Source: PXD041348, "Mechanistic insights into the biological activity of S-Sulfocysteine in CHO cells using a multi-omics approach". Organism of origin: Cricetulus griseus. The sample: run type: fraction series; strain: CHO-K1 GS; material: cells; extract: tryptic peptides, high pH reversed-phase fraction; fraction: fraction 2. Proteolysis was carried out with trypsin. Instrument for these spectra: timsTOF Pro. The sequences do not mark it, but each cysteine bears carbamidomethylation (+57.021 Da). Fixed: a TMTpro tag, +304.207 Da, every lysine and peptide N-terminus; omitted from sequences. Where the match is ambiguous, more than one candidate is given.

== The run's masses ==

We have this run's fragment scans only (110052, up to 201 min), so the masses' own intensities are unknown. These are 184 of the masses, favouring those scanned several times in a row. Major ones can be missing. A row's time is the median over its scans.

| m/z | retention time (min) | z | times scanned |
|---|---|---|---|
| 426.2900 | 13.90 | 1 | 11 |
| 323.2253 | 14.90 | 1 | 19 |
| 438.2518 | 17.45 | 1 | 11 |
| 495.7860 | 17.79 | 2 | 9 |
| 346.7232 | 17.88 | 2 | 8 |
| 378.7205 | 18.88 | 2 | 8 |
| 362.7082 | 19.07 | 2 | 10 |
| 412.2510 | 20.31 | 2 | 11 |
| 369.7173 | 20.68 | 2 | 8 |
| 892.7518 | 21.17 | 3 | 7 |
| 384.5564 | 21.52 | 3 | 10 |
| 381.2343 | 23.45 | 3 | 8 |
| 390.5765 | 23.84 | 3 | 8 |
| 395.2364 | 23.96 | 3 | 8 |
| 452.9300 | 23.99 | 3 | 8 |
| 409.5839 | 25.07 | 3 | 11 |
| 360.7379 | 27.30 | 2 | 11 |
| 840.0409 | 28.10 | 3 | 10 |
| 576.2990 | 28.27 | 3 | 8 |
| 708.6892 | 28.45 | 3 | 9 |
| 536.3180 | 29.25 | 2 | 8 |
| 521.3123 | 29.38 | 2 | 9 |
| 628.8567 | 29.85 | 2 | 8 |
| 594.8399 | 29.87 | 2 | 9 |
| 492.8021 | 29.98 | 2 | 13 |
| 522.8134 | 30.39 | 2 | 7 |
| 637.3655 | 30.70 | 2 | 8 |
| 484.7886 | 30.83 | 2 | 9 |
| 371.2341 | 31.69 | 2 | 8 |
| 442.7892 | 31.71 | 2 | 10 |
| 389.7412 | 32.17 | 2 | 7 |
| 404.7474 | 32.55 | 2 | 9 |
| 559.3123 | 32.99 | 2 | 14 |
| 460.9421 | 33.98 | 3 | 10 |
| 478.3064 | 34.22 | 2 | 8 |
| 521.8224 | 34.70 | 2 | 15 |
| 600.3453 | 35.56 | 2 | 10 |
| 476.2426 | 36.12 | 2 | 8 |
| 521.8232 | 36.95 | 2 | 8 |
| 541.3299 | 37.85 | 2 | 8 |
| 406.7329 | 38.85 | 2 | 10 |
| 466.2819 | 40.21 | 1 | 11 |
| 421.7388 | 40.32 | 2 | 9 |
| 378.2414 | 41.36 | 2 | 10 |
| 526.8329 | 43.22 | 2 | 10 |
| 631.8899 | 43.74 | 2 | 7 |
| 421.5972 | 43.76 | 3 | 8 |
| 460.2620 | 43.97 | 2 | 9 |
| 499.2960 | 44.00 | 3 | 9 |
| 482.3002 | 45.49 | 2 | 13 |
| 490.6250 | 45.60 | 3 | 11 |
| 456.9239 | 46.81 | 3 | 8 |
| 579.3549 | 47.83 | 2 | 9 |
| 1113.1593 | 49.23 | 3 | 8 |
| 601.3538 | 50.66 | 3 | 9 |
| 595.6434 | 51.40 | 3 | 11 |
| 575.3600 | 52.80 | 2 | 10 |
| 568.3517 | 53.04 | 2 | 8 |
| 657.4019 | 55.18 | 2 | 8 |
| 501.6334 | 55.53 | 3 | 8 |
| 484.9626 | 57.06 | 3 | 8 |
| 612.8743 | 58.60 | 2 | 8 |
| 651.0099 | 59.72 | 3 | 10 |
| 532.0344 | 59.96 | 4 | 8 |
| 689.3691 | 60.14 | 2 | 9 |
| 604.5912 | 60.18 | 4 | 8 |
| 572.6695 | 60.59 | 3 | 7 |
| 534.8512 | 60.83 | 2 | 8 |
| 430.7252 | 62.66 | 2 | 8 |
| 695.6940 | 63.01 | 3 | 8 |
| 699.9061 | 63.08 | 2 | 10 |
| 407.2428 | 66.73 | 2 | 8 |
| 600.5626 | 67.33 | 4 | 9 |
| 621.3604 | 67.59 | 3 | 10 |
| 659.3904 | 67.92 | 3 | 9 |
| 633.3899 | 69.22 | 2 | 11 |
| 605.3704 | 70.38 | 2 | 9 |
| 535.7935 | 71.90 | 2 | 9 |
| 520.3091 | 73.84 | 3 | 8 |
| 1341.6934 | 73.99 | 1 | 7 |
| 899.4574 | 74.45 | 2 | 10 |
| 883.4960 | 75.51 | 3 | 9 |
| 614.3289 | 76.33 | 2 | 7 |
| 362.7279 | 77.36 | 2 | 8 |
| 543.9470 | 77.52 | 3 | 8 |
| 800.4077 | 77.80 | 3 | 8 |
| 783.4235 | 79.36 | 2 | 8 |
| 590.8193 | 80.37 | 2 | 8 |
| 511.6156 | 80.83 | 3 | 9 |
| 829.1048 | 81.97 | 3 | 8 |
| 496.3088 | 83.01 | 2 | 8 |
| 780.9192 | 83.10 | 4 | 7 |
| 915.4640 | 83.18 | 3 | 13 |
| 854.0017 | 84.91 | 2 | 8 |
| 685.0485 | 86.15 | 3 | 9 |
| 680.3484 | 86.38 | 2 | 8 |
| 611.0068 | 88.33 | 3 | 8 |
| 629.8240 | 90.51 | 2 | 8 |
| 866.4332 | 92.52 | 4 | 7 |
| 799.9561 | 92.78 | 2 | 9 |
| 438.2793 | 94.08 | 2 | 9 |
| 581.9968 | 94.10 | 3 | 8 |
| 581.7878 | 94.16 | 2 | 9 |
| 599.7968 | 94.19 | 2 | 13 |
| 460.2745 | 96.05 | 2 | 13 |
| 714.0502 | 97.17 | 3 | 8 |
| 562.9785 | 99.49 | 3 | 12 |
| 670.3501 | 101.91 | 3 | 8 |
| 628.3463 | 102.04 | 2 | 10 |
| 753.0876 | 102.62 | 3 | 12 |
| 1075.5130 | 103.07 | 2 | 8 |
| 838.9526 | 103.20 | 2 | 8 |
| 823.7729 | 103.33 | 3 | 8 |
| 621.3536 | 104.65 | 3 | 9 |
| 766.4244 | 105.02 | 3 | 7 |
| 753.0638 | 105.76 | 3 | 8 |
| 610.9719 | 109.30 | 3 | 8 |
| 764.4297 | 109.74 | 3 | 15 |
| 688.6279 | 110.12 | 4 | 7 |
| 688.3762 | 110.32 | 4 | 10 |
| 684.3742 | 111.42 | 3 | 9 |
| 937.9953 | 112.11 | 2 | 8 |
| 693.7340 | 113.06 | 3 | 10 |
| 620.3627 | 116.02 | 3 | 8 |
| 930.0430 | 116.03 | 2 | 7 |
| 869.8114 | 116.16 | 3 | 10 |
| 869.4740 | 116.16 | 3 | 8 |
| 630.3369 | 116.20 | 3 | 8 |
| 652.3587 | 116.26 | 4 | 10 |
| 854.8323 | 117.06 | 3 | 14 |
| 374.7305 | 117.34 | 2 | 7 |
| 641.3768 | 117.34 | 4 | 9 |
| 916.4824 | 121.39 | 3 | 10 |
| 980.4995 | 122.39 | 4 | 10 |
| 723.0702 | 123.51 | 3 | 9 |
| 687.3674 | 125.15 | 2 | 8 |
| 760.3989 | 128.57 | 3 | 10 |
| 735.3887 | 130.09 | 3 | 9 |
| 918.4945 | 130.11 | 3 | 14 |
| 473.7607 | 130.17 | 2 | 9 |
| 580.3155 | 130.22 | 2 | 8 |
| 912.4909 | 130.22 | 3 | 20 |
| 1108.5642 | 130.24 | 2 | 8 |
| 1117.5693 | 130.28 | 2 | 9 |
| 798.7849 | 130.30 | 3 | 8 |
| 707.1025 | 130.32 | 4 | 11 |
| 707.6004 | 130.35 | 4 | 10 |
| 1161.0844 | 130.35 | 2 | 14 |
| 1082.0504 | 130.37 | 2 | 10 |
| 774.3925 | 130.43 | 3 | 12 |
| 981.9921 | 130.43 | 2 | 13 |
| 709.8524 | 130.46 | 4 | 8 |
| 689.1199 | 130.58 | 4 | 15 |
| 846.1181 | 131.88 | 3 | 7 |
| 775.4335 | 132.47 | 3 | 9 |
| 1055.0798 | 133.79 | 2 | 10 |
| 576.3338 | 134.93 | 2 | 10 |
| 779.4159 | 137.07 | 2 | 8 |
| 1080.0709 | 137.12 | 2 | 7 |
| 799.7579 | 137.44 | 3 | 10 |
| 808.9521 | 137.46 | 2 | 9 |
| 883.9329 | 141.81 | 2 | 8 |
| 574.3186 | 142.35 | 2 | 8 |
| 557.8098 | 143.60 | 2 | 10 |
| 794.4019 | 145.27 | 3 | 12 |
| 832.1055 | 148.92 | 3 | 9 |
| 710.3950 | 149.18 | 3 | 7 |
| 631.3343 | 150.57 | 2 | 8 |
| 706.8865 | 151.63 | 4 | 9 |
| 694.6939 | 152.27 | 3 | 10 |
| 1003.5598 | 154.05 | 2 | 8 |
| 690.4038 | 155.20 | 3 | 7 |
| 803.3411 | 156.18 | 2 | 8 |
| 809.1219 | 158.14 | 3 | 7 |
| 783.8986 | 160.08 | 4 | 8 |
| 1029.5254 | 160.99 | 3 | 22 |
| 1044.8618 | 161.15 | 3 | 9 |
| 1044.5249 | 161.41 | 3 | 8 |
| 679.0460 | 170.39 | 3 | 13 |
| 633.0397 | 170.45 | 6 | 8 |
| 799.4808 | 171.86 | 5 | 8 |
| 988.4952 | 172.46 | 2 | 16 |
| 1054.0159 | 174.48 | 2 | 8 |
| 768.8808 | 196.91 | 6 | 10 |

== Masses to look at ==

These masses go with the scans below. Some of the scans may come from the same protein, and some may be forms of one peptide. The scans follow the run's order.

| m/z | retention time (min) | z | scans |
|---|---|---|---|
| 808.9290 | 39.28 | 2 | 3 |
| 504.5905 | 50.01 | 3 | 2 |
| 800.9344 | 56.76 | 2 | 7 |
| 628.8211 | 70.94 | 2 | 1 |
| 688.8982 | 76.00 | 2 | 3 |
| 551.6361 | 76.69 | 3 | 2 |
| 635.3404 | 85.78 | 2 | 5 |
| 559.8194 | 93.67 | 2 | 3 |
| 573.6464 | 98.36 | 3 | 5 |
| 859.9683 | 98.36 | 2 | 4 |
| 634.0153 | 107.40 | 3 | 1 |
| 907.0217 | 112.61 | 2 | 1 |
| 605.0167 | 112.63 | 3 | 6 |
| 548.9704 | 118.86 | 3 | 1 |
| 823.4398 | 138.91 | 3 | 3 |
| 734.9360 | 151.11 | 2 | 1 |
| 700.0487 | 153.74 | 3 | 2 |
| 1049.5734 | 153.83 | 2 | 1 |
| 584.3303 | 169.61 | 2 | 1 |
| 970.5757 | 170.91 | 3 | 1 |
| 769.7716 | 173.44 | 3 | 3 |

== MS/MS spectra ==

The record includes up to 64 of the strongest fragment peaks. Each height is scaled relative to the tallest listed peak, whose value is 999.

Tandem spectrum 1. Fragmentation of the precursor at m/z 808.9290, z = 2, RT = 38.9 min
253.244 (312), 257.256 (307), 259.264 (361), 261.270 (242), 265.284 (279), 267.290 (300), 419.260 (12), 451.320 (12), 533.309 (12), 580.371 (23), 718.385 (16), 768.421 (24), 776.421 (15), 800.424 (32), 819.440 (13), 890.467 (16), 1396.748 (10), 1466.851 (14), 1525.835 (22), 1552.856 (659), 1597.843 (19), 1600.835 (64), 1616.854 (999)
Call: NNGGATAM[Oxidation]EK 0.90
Source protein: Phosphoserine aminotransferase (Psat1, A0A8C2QFJ2)
Matched peaks: 800.424 p-NH3^2; 580.371 y2; 890.467 b7; 718.385 b5; 819.440 b6; 451.320 y1; 419.260 b1; 533.309 b2

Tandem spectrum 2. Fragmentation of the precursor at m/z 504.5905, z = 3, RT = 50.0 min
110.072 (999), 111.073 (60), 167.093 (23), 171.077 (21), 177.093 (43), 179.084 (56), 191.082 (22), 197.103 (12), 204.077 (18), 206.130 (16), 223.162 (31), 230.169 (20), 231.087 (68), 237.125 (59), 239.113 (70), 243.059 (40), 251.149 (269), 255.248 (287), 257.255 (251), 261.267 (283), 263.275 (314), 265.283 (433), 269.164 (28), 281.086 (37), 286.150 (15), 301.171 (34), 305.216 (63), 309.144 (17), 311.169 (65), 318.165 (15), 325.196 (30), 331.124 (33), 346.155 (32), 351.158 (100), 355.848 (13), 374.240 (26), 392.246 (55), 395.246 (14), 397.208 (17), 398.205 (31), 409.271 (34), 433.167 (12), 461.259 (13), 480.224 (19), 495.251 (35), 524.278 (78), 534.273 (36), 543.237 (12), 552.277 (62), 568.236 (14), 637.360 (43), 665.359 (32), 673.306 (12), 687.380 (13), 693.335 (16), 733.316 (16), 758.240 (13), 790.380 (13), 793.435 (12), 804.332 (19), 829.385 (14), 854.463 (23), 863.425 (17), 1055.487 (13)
Call: SCLQSHPEHI 0.80
Source protein: Glycerol-3-phosphate dehydrogenase [NAD(+)] (Gpd1l, A0A8C2QIW2), if the peptide is right
Matched peaks: 110.072 imm. H; 251.149 y2-H2O; 524.278 a2; 305.216 cleaved tag; 552.277 b2; 392.246 b1; 637.360 a3; 534.273 b2-H2O; 495.251 y4; 665.359 b3; 398.205 y3; 269.164 y2; 863.425 b5-NH3; 829.385 y7-H2O; 793.435 b4

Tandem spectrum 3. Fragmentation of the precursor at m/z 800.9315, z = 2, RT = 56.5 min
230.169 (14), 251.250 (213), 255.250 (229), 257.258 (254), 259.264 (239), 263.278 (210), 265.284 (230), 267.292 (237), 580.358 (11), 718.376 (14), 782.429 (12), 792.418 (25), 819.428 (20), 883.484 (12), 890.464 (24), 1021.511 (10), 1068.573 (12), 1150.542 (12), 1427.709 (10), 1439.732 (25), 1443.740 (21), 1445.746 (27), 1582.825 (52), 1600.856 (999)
Relative to scan 1, the neutral mass is about 15.99 Da lighter. Shared peaks include scan 1's b5, b6, b7 and y2.
Call: NNGGATAMEK 0.90
Source protein: Phosphoserine aminotransferase (Psat1, A0A8C2QFJ2)
Matched peaks: 1600.856 p; 792.418 p-NH3^2; 890.464 b7; 819.428 b6; 718.376 b5; 1150.542 b9; 1068.573 y8; 782.429 y4; 883.484 y5; 580.358 y2; 1021.511 b8

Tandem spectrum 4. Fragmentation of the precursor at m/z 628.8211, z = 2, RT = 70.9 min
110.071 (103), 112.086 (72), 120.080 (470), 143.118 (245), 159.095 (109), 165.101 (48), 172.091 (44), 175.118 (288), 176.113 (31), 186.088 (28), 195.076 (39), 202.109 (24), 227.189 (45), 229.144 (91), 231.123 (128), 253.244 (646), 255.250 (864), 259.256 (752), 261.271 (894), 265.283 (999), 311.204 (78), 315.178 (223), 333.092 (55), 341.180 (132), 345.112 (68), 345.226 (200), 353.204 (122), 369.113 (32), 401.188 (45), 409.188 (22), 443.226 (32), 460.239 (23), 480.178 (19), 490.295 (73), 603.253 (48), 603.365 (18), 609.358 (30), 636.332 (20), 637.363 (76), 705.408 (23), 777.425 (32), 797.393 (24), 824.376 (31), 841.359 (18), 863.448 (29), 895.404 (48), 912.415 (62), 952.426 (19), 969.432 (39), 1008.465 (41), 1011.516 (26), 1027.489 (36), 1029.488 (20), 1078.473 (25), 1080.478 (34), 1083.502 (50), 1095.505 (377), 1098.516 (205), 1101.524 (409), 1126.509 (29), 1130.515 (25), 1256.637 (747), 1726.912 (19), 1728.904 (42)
Call: GAGFCDGLR 0.90
Source protein: Glycerol-3-phosphate dehydrogenase [NAD(+)] (Gpd1l, A0A8C2QIW2)
Matched peaks: 1256.637 p; 120.080 imm. F; 175.118 y1; 345.226 y3; 637.363 b4; 490.295 b3; 112.086 imm. R-NH3; 912.415 b6; 603.253 y5-NH3; 895.404 y8; 969.432 b7; 443.226 y4-NH3; 824.376 y7; 797.393 b5

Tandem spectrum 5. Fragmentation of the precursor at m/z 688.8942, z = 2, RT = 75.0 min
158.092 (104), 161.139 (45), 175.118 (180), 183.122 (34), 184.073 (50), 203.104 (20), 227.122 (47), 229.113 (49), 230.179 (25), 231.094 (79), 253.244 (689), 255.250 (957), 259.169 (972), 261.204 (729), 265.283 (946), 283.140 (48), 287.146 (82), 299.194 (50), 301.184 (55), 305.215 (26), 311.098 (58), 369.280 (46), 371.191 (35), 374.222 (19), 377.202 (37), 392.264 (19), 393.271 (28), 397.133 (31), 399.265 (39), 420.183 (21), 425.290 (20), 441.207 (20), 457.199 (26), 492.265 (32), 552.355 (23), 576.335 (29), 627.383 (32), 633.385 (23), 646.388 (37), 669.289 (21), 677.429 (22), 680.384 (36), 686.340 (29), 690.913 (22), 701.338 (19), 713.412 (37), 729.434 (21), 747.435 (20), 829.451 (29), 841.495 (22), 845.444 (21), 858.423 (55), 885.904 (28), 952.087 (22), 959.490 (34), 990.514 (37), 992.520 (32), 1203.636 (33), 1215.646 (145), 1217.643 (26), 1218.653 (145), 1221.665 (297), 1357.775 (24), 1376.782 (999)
Call: INNTENLVR 0.85
Source protein: Phosphoserine aminotransferase (Psat1, A0A8C2QFJ2)
Matched peaks: 1376.782 p; 175.118 y1; 158.092 y1-NH3; 646.388 b3; 990.514 b6; 680.384 p-NH3^2; 959.490 y8; 305.215 cleaved tag; 845.444 y7; 747.435 b4

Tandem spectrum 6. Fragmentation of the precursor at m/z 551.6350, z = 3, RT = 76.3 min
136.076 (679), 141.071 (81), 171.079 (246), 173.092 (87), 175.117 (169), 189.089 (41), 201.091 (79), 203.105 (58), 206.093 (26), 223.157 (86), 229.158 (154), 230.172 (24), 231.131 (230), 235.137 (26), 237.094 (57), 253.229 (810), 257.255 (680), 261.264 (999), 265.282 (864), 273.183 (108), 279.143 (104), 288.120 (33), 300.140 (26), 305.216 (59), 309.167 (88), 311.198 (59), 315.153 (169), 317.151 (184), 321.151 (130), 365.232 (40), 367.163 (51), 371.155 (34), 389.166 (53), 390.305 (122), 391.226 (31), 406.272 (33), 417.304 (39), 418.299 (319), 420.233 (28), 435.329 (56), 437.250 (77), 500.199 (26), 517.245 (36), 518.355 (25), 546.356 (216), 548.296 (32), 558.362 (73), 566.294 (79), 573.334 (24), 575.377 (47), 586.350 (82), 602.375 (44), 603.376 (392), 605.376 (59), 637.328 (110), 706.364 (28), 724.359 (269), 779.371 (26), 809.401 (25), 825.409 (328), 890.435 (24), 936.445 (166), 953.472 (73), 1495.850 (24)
Call: LQGPQTSAEVYR 0.99
Source protein: Glycerol-3-phosphate dehydrogenase [NAD(+)] (Gpd1l, A0A8C2QIW2)
Matched peaks: 136.076 imm. Y; 603.376 b3; 825.409 y7; 418.299 b1; 724.359 y6; 546.356 b2; 175.117 y1; 936.445 y8-NH3; 321.151 y2-NH3; 390.305 a1; 637.328 y5; 586.350 b3-NH3; 566.294 y4; 437.250 y3; 953.472 y8; 305.216 cleaved tag; 389.166 internal TSAE; 575.377 a3; 517.245 y9-NH3^2; 288.120 internal SAE; 518.355 a2

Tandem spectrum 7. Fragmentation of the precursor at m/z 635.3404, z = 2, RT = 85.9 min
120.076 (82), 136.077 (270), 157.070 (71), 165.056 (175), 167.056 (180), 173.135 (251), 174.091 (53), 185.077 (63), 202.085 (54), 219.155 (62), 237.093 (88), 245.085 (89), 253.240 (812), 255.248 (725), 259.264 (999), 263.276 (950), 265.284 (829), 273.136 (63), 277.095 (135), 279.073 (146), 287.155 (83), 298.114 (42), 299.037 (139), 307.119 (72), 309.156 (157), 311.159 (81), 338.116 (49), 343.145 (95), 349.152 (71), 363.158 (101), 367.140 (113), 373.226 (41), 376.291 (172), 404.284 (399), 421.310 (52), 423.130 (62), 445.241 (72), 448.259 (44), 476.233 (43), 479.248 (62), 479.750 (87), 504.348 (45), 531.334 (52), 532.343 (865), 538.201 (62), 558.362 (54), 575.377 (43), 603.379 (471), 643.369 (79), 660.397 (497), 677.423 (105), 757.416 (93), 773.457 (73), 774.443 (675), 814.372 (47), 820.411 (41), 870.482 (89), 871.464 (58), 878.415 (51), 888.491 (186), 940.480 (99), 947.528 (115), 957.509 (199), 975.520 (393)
Call: VQAGNNSLY 0.99
Source protein: Phosphoserine aminotransferase (Psat1, A0A8C2QFJ2)
Matched peaks: 532.343 b2; 774.443 b5; 660.397 b4; 603.379 b3; 404.284 b1; 975.520 b7; 136.077 imm. Y; 957.509 b7-H2O; 888.491 b6; 376.291 a1; 947.528 a7; 757.416 b5-NH3; 870.482 b6-H2O; 643.369 b4-NH3; 871.464 b6-NH3; 504.348 a2

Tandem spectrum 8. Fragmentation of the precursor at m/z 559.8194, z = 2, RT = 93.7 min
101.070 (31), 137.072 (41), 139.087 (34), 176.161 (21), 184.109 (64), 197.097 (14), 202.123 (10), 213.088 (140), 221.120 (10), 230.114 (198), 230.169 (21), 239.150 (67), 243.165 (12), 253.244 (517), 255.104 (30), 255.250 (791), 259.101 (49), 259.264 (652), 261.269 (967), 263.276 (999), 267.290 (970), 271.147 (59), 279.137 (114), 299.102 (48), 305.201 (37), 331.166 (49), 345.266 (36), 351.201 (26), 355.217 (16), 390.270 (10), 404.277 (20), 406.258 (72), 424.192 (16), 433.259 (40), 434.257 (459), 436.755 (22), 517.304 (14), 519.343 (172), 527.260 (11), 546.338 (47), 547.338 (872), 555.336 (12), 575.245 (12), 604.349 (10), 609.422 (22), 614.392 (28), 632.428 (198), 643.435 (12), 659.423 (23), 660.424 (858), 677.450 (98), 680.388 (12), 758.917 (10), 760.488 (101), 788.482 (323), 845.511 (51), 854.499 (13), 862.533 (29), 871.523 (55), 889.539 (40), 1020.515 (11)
Call: ELLQTPN 0.95
Source protein: Glycerol-3-phosphate dehydrogenase [NAD(+)] (Gpd1l, A0A8C2QIW2)
Matched peaks: 547.338 b2; 660.424 b3; 434.257 b1; 788.482 b4; 230.114 y2; 632.428 a3; 519.343 a2; 213.088 y2-NH3; 760.488 a4; 406.258 a1; 871.523 b5-H2O; 331.166 y3; 889.539 b5; 101.070 imm. Q

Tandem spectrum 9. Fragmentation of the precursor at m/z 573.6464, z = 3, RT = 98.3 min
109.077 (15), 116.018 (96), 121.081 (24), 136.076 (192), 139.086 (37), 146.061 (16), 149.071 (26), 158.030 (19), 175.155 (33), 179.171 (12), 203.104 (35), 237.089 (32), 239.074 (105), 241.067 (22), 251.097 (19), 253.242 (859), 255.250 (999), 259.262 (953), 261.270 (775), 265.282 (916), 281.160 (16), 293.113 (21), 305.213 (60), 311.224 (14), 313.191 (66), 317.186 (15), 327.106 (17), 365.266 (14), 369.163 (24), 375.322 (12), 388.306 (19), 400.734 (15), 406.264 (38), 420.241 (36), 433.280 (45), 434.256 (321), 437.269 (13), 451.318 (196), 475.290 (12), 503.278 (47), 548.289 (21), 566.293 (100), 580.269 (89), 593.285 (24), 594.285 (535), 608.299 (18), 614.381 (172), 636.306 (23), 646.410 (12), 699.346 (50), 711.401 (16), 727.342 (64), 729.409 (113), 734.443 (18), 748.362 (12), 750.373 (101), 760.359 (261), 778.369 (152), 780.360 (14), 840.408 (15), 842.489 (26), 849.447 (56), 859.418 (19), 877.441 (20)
Call: ECPSVLDYK 0.99
Source protein: Phosphoserine aminotransferase (Psat1, A0A8C2QFJ2)
Matched peaks: 594.285 b2; 434.256 b1; 760.359 b4-H2O; 451.318 y1; 136.076 imm. Y; 614.381 y2; 778.369 b4; 729.409 y3; 750.373 a4; 566.293 a2; 305.213 cleaved tag; 849.447 a5; 406.264 a1; 842.489 y4; 877.441 b5; 711.401 y3-H2O

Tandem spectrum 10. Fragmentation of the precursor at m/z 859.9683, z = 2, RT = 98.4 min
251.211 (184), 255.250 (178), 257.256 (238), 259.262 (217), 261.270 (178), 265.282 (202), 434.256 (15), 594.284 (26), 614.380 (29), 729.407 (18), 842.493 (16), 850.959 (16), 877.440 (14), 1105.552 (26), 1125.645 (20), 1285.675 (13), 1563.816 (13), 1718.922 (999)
The same neutral mass as scan 9, at another charge and at about the same time. The peaks in common include scan 9's b1, b2, b5, y2, y3 and y4.
Call: ECPSVLDYK 0.90
Source protein: Phosphoserine aminotransferase (Psat1, A0A8C2QFJ2)
Matched peaks: 1718.922 p; 614.380 y2; 594.284 b2; 1105.552 b7; 1125.645 y7; 729.407 y3; 842.493 y4; 850.959 p-H2O^2; 434.256 b1; 877.440 b5; 1285.675 y8

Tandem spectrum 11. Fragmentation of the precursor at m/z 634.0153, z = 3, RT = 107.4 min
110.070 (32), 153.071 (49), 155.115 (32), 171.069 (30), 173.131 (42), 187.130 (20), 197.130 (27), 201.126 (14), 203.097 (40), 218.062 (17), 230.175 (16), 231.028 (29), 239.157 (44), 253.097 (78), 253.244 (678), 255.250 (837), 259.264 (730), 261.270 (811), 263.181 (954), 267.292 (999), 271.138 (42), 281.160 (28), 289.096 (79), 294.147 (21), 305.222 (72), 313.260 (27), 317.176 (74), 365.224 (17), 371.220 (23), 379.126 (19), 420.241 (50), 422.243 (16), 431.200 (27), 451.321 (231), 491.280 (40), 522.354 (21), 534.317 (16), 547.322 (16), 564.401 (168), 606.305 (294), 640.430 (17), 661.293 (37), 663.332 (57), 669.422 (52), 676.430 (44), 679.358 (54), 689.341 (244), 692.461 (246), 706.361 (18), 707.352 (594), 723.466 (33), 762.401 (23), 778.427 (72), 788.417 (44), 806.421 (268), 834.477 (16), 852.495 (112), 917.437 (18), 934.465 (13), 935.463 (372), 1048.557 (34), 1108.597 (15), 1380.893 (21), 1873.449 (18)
Call: DADTVELCGALK 0.99
Source protein: Glycerol-3-phosphate dehydrogenase [NAD(+)] (Gpd1l, A0A8C2QIW2)
Matched peaks: 707.352 b4; 935.463 b6; 606.305 b3; 806.421 b5; 692.461 y4; 689.341 b4-H2O; 451.321 y1; 564.401 y2; 852.495 y5; 289.096 internal CGA; 778.427 a5; 679.358 a4; 420.241 b1; 788.417 b5-H2O; 491.280 b2; 1048.557 b7

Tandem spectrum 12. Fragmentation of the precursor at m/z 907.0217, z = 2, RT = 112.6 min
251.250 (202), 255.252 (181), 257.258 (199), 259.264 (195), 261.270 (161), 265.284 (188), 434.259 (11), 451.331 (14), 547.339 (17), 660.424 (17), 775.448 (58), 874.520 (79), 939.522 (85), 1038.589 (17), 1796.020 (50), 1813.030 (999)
Call: ELLDVPNNYK 0.90
Source protein: Phosphoserine aminotransferase (Psat1, A0A8C2QFJ2)
Matched peaks: 1813.030 p; 939.522 y5; 874.520 b5; 775.448 b4; 547.339 b2; 1038.589 y6; 660.424 b3; 434.259 b1

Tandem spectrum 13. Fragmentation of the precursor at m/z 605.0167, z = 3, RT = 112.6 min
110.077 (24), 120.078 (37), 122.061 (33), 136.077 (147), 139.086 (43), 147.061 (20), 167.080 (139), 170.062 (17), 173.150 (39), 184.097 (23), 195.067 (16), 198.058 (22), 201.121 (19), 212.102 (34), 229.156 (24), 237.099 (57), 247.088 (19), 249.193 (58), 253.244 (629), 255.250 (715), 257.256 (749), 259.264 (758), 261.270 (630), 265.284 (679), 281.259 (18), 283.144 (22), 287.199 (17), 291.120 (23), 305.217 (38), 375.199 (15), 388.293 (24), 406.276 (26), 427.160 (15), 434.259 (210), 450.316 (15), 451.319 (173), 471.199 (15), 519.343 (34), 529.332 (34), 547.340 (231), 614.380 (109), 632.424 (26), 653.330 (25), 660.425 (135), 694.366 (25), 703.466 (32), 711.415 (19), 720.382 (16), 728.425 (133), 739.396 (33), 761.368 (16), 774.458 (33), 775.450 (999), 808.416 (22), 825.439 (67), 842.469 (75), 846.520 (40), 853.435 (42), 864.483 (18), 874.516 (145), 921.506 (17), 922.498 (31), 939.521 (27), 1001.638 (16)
The same neutral mass as scan 12, in a different charge state and at about the same time. Shared peaks include scan 12's b1, b2, b3, b4, b5 and y5.
Call: ELLDVPNNYK 0.99
Source protein: Phosphoserine aminotransferase (Psat1, A0A8C2QFJ2)
Matched peaks: 775.450 b4; 547.340 b2; 434.259 b1; 451.319 y1; 136.077 imm. Y; 874.516 b5; 660.425 b3; 728.425 y3; 614.380 y2; 842.469 y4; 825.439 y4-NH3; 846.520 a5; 519.343 a2; 529.332 b2-H2O; 922.498 y5-NH3; 939.521 y5; 632.424 a3

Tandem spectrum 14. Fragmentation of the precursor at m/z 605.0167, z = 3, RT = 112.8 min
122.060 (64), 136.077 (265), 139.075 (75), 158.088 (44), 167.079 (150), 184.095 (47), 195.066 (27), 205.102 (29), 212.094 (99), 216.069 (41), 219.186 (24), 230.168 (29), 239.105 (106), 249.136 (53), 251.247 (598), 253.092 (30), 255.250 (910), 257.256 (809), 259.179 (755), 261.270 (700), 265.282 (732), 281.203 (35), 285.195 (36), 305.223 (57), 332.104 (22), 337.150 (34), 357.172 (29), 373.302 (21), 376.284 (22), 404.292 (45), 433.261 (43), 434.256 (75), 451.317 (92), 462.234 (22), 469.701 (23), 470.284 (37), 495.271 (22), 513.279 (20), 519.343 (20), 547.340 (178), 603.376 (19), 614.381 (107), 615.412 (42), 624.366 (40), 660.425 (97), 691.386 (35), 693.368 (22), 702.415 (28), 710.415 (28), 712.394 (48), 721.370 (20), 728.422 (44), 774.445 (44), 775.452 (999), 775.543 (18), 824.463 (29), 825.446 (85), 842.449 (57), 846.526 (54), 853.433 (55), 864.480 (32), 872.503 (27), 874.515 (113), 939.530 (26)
Same precursor as scan 13 and at about the same time. Shared peaks include that scan's b2, b3, b4, b5, y1, y2, y3 and y5.
Call: ELLDVPNNYK 0.99
Source protein: Phosphoserine aminotransferase (Psat1, A0A8C2QFJ2)
Matched peaks: 775.452 b4; 136.077 imm. Y; 547.340 b2; 874.515 b5; 614.381 y2; 660.425 b3; 451.317 y1; 825.446 y4-NH3; 434.256 b1; 846.526 a5; 728.422 y3; 710.415 y3-H2O; 939.530 y5; 519.343 a2

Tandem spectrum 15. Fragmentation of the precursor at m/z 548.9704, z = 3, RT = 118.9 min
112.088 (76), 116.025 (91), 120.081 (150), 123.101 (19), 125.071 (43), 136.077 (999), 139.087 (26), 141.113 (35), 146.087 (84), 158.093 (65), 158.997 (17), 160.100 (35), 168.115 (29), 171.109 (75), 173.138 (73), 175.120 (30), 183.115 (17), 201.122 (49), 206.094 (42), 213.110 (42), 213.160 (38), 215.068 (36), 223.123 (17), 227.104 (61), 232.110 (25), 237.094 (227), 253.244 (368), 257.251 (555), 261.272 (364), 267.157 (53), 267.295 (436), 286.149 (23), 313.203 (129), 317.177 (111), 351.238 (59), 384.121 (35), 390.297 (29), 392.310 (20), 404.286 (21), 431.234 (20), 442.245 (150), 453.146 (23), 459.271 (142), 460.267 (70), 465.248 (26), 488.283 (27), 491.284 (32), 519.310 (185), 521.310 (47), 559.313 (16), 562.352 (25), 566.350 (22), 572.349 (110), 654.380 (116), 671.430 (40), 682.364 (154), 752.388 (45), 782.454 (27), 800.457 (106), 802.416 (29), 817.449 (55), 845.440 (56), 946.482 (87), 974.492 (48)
Call: VDYYEVLGVQR 0.99
Source protein: DnaJ homolog subfamily B member 6 (LOC100758507, A0A9J7H5T8)
Matched peaks: 136.077 imm. Y; 519.310 b2; 682.364 b3; 442.245 y4-NH3; 459.271 y4; 654.380 a3; 572.349 y5; 800.457 y7; 946.482 y8-NH3; 112.088 imm. R-NH3; 158.093 y1-NH3; 845.440 b4; 817.449 a4; 974.492 b5; 671.430 y6; 175.120 y1; 782.454 y7-H2O; 286.149 y2-NH3; 404.286 b1

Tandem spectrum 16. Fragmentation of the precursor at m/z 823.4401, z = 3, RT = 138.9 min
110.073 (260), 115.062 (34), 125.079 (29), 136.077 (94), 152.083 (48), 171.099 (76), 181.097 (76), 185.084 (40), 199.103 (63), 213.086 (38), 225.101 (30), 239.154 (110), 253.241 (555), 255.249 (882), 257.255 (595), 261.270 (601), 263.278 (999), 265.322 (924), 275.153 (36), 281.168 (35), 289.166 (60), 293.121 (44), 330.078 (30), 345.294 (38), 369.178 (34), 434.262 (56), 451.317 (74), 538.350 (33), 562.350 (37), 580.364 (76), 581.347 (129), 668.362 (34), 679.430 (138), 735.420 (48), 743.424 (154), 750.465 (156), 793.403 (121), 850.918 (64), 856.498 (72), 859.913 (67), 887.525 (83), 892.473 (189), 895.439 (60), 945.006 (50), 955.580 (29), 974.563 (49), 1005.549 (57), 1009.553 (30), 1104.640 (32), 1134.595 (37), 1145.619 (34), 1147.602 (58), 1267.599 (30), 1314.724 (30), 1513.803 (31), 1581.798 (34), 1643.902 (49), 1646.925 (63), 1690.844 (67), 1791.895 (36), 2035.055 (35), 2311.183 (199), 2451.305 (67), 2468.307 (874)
Call: EFPDVLECTVSHAVEK 0.99
Source protein: Glutamate--cysteine ligase regulatory subunit (Gclm, A0A8C2LMV7)
Matched peaks: 2468.307 p; 110.073 imm. H; 892.473 b5; 750.465 y4; 679.430 y3; 793.403 b4; 887.525 y5; 580.364 y2; 451.317 y1; 859.913 b12^2; 850.918 b12-H2O^2; 895.439 b13^2; 1005.549 b6; 434.262 b1; 974.563 y6; 562.350 y2-H2O; 1134.595 b7; 2035.055 y15; 1581.798 b11

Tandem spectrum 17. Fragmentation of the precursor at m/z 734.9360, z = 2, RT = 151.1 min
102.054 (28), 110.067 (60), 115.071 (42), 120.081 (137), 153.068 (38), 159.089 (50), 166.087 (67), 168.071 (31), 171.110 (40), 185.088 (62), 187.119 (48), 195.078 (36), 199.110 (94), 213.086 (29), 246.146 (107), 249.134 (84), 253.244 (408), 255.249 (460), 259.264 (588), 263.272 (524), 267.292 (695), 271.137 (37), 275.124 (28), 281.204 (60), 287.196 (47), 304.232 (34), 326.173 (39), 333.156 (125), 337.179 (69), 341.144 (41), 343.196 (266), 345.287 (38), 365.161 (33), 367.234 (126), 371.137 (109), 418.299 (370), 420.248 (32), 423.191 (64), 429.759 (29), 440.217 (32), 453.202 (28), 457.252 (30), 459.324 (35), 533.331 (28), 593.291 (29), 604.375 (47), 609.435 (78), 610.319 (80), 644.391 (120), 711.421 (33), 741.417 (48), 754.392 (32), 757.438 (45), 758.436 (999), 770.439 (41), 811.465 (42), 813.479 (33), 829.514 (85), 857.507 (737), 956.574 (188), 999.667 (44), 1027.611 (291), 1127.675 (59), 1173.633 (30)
Call: LPENVVAVPNL 0.99
Source protein: Glycerol-3-phosphate dehydrogenase [NAD(+)] (Gpd1l, A0A8C2QIW2)
Matched peaks: 758.436 b4; 857.507 b5; 418.299 b1; 1027.611 b7; 343.196 y3; 956.574 b6; 367.234 internal VAVP; 644.391 b3; 246.146 y2; 829.514 a5; 610.319 internal PENVVA; 741.417 b4-NH3; 341.144 internal PEN; 326.173 y3-NH3; 440.217 internal PENV; 102.054 imm. E

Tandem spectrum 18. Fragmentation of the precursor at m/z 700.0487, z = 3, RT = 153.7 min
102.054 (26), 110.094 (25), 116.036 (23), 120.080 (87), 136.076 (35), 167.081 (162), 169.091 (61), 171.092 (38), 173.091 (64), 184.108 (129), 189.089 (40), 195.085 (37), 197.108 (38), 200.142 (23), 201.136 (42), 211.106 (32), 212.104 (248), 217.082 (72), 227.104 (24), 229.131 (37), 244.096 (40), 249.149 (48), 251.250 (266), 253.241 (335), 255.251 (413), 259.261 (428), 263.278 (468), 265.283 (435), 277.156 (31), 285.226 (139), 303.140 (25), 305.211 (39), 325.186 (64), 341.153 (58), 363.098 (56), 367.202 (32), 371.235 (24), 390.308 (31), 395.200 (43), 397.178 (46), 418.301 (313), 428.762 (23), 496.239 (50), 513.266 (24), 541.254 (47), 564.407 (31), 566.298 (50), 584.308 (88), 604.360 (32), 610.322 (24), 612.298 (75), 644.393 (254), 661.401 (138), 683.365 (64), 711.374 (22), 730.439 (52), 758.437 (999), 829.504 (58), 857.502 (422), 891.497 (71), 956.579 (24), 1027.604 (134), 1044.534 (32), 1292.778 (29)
Against scan 17, this peptide measures about 629.27 Da heavier. Recurring here: that scan's b1, b3, b4, b5, b6 and b7.
Call: LPENVVAVPNLSEAVQD 0.50
Source protein: Glycerol-3-phosphate dehydrogenase [NAD(+)] (Gpd1l, A0A8C2QIW2), if the peptide is right
Matched peaks: 758.437 b4; 857.502 b5; 418.301 b1; 644.393 b3; 1027.604 b7; 612.298 internal PNLSEA; 325.186 internal PNL; 829.504 a5; 730.439 a4; 244.096 y2-H2O; 390.308 a1; 102.054 imm. E; 956.579 b6; 610.322 internal PENVVA; 116.036 y1-H2O

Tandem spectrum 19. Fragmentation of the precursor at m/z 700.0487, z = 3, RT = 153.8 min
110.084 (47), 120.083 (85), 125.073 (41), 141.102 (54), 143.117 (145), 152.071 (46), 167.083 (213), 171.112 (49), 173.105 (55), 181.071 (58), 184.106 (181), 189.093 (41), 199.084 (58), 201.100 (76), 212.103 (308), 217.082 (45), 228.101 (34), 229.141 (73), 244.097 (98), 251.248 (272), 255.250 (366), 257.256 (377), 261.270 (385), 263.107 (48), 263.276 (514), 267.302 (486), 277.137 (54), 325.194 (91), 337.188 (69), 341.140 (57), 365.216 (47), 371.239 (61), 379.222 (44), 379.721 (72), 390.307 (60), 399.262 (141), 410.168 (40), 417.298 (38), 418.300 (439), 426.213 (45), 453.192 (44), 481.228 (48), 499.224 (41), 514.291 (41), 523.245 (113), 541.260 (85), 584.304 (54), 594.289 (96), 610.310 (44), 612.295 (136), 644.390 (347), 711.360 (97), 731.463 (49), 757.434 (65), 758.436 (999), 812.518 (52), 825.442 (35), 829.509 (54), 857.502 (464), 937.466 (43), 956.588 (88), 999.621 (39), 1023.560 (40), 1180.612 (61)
Call: LPENVVAVPNLSEAVQD 0.30
Source protein: Glycerol-3-phosphate dehydrogenase [NAD(+)] (Gpd1l, A0A8C2QIW2), if the peptide is right
Matched peaks: 758.436 b4; 857.502 b5; 418.300 b1; 644.390 b3; 612.295 internal PNLSEA; 244.097 y2-H2O; 956.588 b6; 541.260 internal PNLSE; 390.307 a1; 829.509 a5

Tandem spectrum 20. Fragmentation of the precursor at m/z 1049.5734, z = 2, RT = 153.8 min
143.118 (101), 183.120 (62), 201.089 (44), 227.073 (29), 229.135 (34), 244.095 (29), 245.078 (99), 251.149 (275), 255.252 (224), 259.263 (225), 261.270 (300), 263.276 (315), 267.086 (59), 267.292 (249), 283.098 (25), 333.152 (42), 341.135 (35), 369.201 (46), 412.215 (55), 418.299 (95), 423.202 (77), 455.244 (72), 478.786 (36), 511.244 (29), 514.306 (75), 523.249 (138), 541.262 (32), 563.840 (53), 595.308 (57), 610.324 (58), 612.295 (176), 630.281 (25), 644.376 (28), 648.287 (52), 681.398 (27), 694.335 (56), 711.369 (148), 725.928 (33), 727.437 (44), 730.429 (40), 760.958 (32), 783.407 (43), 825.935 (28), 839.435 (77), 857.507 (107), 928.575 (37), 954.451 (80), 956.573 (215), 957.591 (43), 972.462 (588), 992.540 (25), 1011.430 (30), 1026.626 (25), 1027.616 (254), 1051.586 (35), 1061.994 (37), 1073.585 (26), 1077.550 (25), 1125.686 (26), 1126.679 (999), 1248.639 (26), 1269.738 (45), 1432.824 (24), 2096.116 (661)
Against scan 17, the neutral mass is about 629.27 Da heavier. Recurring here: scan 17's b1, b5, b6 and b7. Shifted by that mass: scan 17's y3 to 972.462 (y9 here).
Call: LPENVVAVPNLSEAVQD 0.90
Source protein: Glycerol-3-phosphate dehydrogenase [NAD(+)] (Gpd1l, A0A8C2QIW2)
Matched peaks: 1126.679 b8; 972.462 y9; 1027.616 b7; 956.573 b6; 612.295 internal PNLSEA; 857.507 b5; 245.078 y2-NH3; 418.299 b1; 954.451 y9-H2O; 610.324 internal PENVVA; 648.287 y6; 928.575 a6; 541.262 internal PNLSE; 244.095 y2-H2O; 630.281 y6-H2O

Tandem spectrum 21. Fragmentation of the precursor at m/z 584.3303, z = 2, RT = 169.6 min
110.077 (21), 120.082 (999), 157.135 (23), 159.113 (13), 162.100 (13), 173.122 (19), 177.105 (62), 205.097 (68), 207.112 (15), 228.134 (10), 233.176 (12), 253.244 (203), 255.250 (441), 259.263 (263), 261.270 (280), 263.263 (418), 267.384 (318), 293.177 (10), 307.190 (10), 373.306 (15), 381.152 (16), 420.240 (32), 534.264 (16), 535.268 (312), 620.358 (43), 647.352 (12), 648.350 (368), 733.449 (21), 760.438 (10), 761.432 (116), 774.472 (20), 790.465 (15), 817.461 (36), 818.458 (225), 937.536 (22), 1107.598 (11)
Call: DDLLGFAL 0.95
Source protein: Phosphoserine aminotransferase (Psat1, A0A8C2QFJ2)
Matched peaks: 120.082 imm. F; 648.350 b3; 535.268 b2; 818.458 b5; 761.432 b4; 205.097 internal GF; 620.358 a3; 420.240 b1; 790.465 a5

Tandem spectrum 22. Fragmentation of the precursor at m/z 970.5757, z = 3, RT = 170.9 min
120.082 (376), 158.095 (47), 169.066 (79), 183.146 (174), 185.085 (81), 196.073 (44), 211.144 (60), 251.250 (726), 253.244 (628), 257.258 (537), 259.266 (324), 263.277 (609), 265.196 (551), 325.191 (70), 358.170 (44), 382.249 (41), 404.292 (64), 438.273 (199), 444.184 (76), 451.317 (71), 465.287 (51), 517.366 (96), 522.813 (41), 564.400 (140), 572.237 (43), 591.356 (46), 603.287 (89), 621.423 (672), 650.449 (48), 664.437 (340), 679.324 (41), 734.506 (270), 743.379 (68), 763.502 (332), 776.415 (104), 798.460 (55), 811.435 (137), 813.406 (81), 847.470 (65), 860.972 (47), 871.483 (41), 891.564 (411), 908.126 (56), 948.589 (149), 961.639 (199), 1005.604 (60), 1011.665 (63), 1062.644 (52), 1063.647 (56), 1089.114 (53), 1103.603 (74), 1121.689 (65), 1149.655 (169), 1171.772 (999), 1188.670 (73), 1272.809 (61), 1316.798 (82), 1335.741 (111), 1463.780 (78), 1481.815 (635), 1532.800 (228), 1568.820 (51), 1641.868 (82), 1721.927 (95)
Call: VIFVQGGGSGQFSAVPLNLIGLK 0.99
Source protein: Phosphoserine aminotransferase (Psat1, A0A8C2QFJ2)
Matched peaks: 1171.772 y8; 621.423 y3; 1481.815 b12; 891.564 b5; 120.082 imm. F; 664.437 b3; 763.502 b4; 734.506 y4; 438.273 internal PLNL; 961.639 y6; 1149.655 b9; 948.589 b6; 564.400 y2; 517.366 b2; 1721.927 b15-NH3; 1463.780 b12-H2O; 1188.670 b10-H2O; 451.317 y1; 1005.604 b7; 211.144 internal PL; 1063.647 b8+i; 1062.644 b8; 1568.820 b13

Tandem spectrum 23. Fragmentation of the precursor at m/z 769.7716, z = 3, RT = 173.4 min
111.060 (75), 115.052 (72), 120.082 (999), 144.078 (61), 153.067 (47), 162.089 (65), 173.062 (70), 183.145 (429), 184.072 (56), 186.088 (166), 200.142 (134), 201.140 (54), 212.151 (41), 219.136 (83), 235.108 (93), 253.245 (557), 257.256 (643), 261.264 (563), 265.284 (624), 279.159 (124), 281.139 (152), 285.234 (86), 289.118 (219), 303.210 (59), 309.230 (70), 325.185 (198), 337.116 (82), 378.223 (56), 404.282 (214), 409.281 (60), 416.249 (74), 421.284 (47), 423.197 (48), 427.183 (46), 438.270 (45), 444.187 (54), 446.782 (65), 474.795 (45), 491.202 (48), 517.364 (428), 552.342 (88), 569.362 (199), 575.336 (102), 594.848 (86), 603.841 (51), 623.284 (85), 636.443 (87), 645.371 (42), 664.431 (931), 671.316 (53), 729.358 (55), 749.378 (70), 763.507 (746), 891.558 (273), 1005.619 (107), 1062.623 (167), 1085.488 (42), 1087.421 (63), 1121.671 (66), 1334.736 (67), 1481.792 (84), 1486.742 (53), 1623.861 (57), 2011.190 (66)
Relative to scan 22, this peptide measures about 602.41 Da lighter. Shared peaks include that scan's b2, b3, b4, b5, b8 and b12. Moved by the same mass: that scan's y8 to 569.362 (y5 here).
Call: VIFVQGGGSGQFSAVPLNLI 0.99
Source protein: Phosphoserine aminotransferase (Psat1, A0A8C2QFJ2)
Matched peaks: 120.082 imm. F; 664.431 b3; 763.507 b4; 517.364 b2; 891.558 b5; 404.282 b1; 569.362 y5; 325.185 internal PLN; 1062.623 b8; 186.088 internal QG; 235.108 internal FS; 552.342 y5-NH3; 636.443 a3; 1481.792 b12; 1334.736 b11; 438.270 internal PLNL

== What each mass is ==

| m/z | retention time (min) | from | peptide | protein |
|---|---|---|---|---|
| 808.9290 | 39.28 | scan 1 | NNGGATAM[Oxidation]EK | Psat1 |
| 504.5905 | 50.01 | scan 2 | SCLQSHPEHI (uncertain) | Gpd1l, if the peptide is right |
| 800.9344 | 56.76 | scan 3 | NNGGATAMEK | Psat1 |
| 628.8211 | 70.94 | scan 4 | GAGFCDGLR | Gpd1l |
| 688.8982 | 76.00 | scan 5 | INNTENLVR | Psat1 |
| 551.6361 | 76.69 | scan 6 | LQGPQTSAEVYR | Gpd1l |
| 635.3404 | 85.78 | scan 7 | VQAGNNSLY | Psat1 |
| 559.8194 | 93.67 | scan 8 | ELLQTPN | Gpd1l |
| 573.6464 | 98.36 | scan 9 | ECPSVLDYK | Psat1 |
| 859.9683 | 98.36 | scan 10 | ECPSVLDYK | Psat1 |
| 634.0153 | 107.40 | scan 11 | DADTVELCGALK | Gpd1l |
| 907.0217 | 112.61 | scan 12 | ELLDVPNNYK | Psat1 |
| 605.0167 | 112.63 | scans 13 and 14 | ELLDVPNNYK | Psat1 |
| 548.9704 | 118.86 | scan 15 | VDYYEVLGVQR | DnaJ homolog subfamily B member 6 (A0A9J7H5T8) |
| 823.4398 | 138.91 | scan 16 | EFPDVLECTVSHAVEK | Gclm |
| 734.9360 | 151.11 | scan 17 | LPENVVAVPNL | Gpd1l |
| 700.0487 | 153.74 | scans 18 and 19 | LPENVVAVPNLSEAVQD (uncertain) | Gpd1l, if the peptide is right |
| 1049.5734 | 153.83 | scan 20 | LPENVVAVPNLSEAVQD | Gpd1l |
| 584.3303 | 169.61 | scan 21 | DDLLGFAL | Psat1 |
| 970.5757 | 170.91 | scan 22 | VIFVQGGGSGQFSAVPLNLIGLK | Psat1 |
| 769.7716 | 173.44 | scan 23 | VIFVQGGGSGQFSAVPLNLI | Psat1 |

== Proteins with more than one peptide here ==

- Scans 1, 3, 5, 7, 9, 10, 12, 13, 14, 21, 22 and 23: 8 peptides of Phosphoserine aminotransferase (Psat1, A0A8C2QFJ2). These scans cover residues 53-94, 214-221, 223-240 and 260-269 of its 370 residues.
- Scans 4, 6, 8, 11, 17 and 20: 6 peptides of Glycerol-3-phosphate dehydrogenase [NAD(+)] (Gpd1l, A0A8C2QIW2). These scans cover residues 71-87, 181-187, 195-206, 212-220 and 299-310 of its 351 residues. Scans 2, 18 and 19 may belong here too.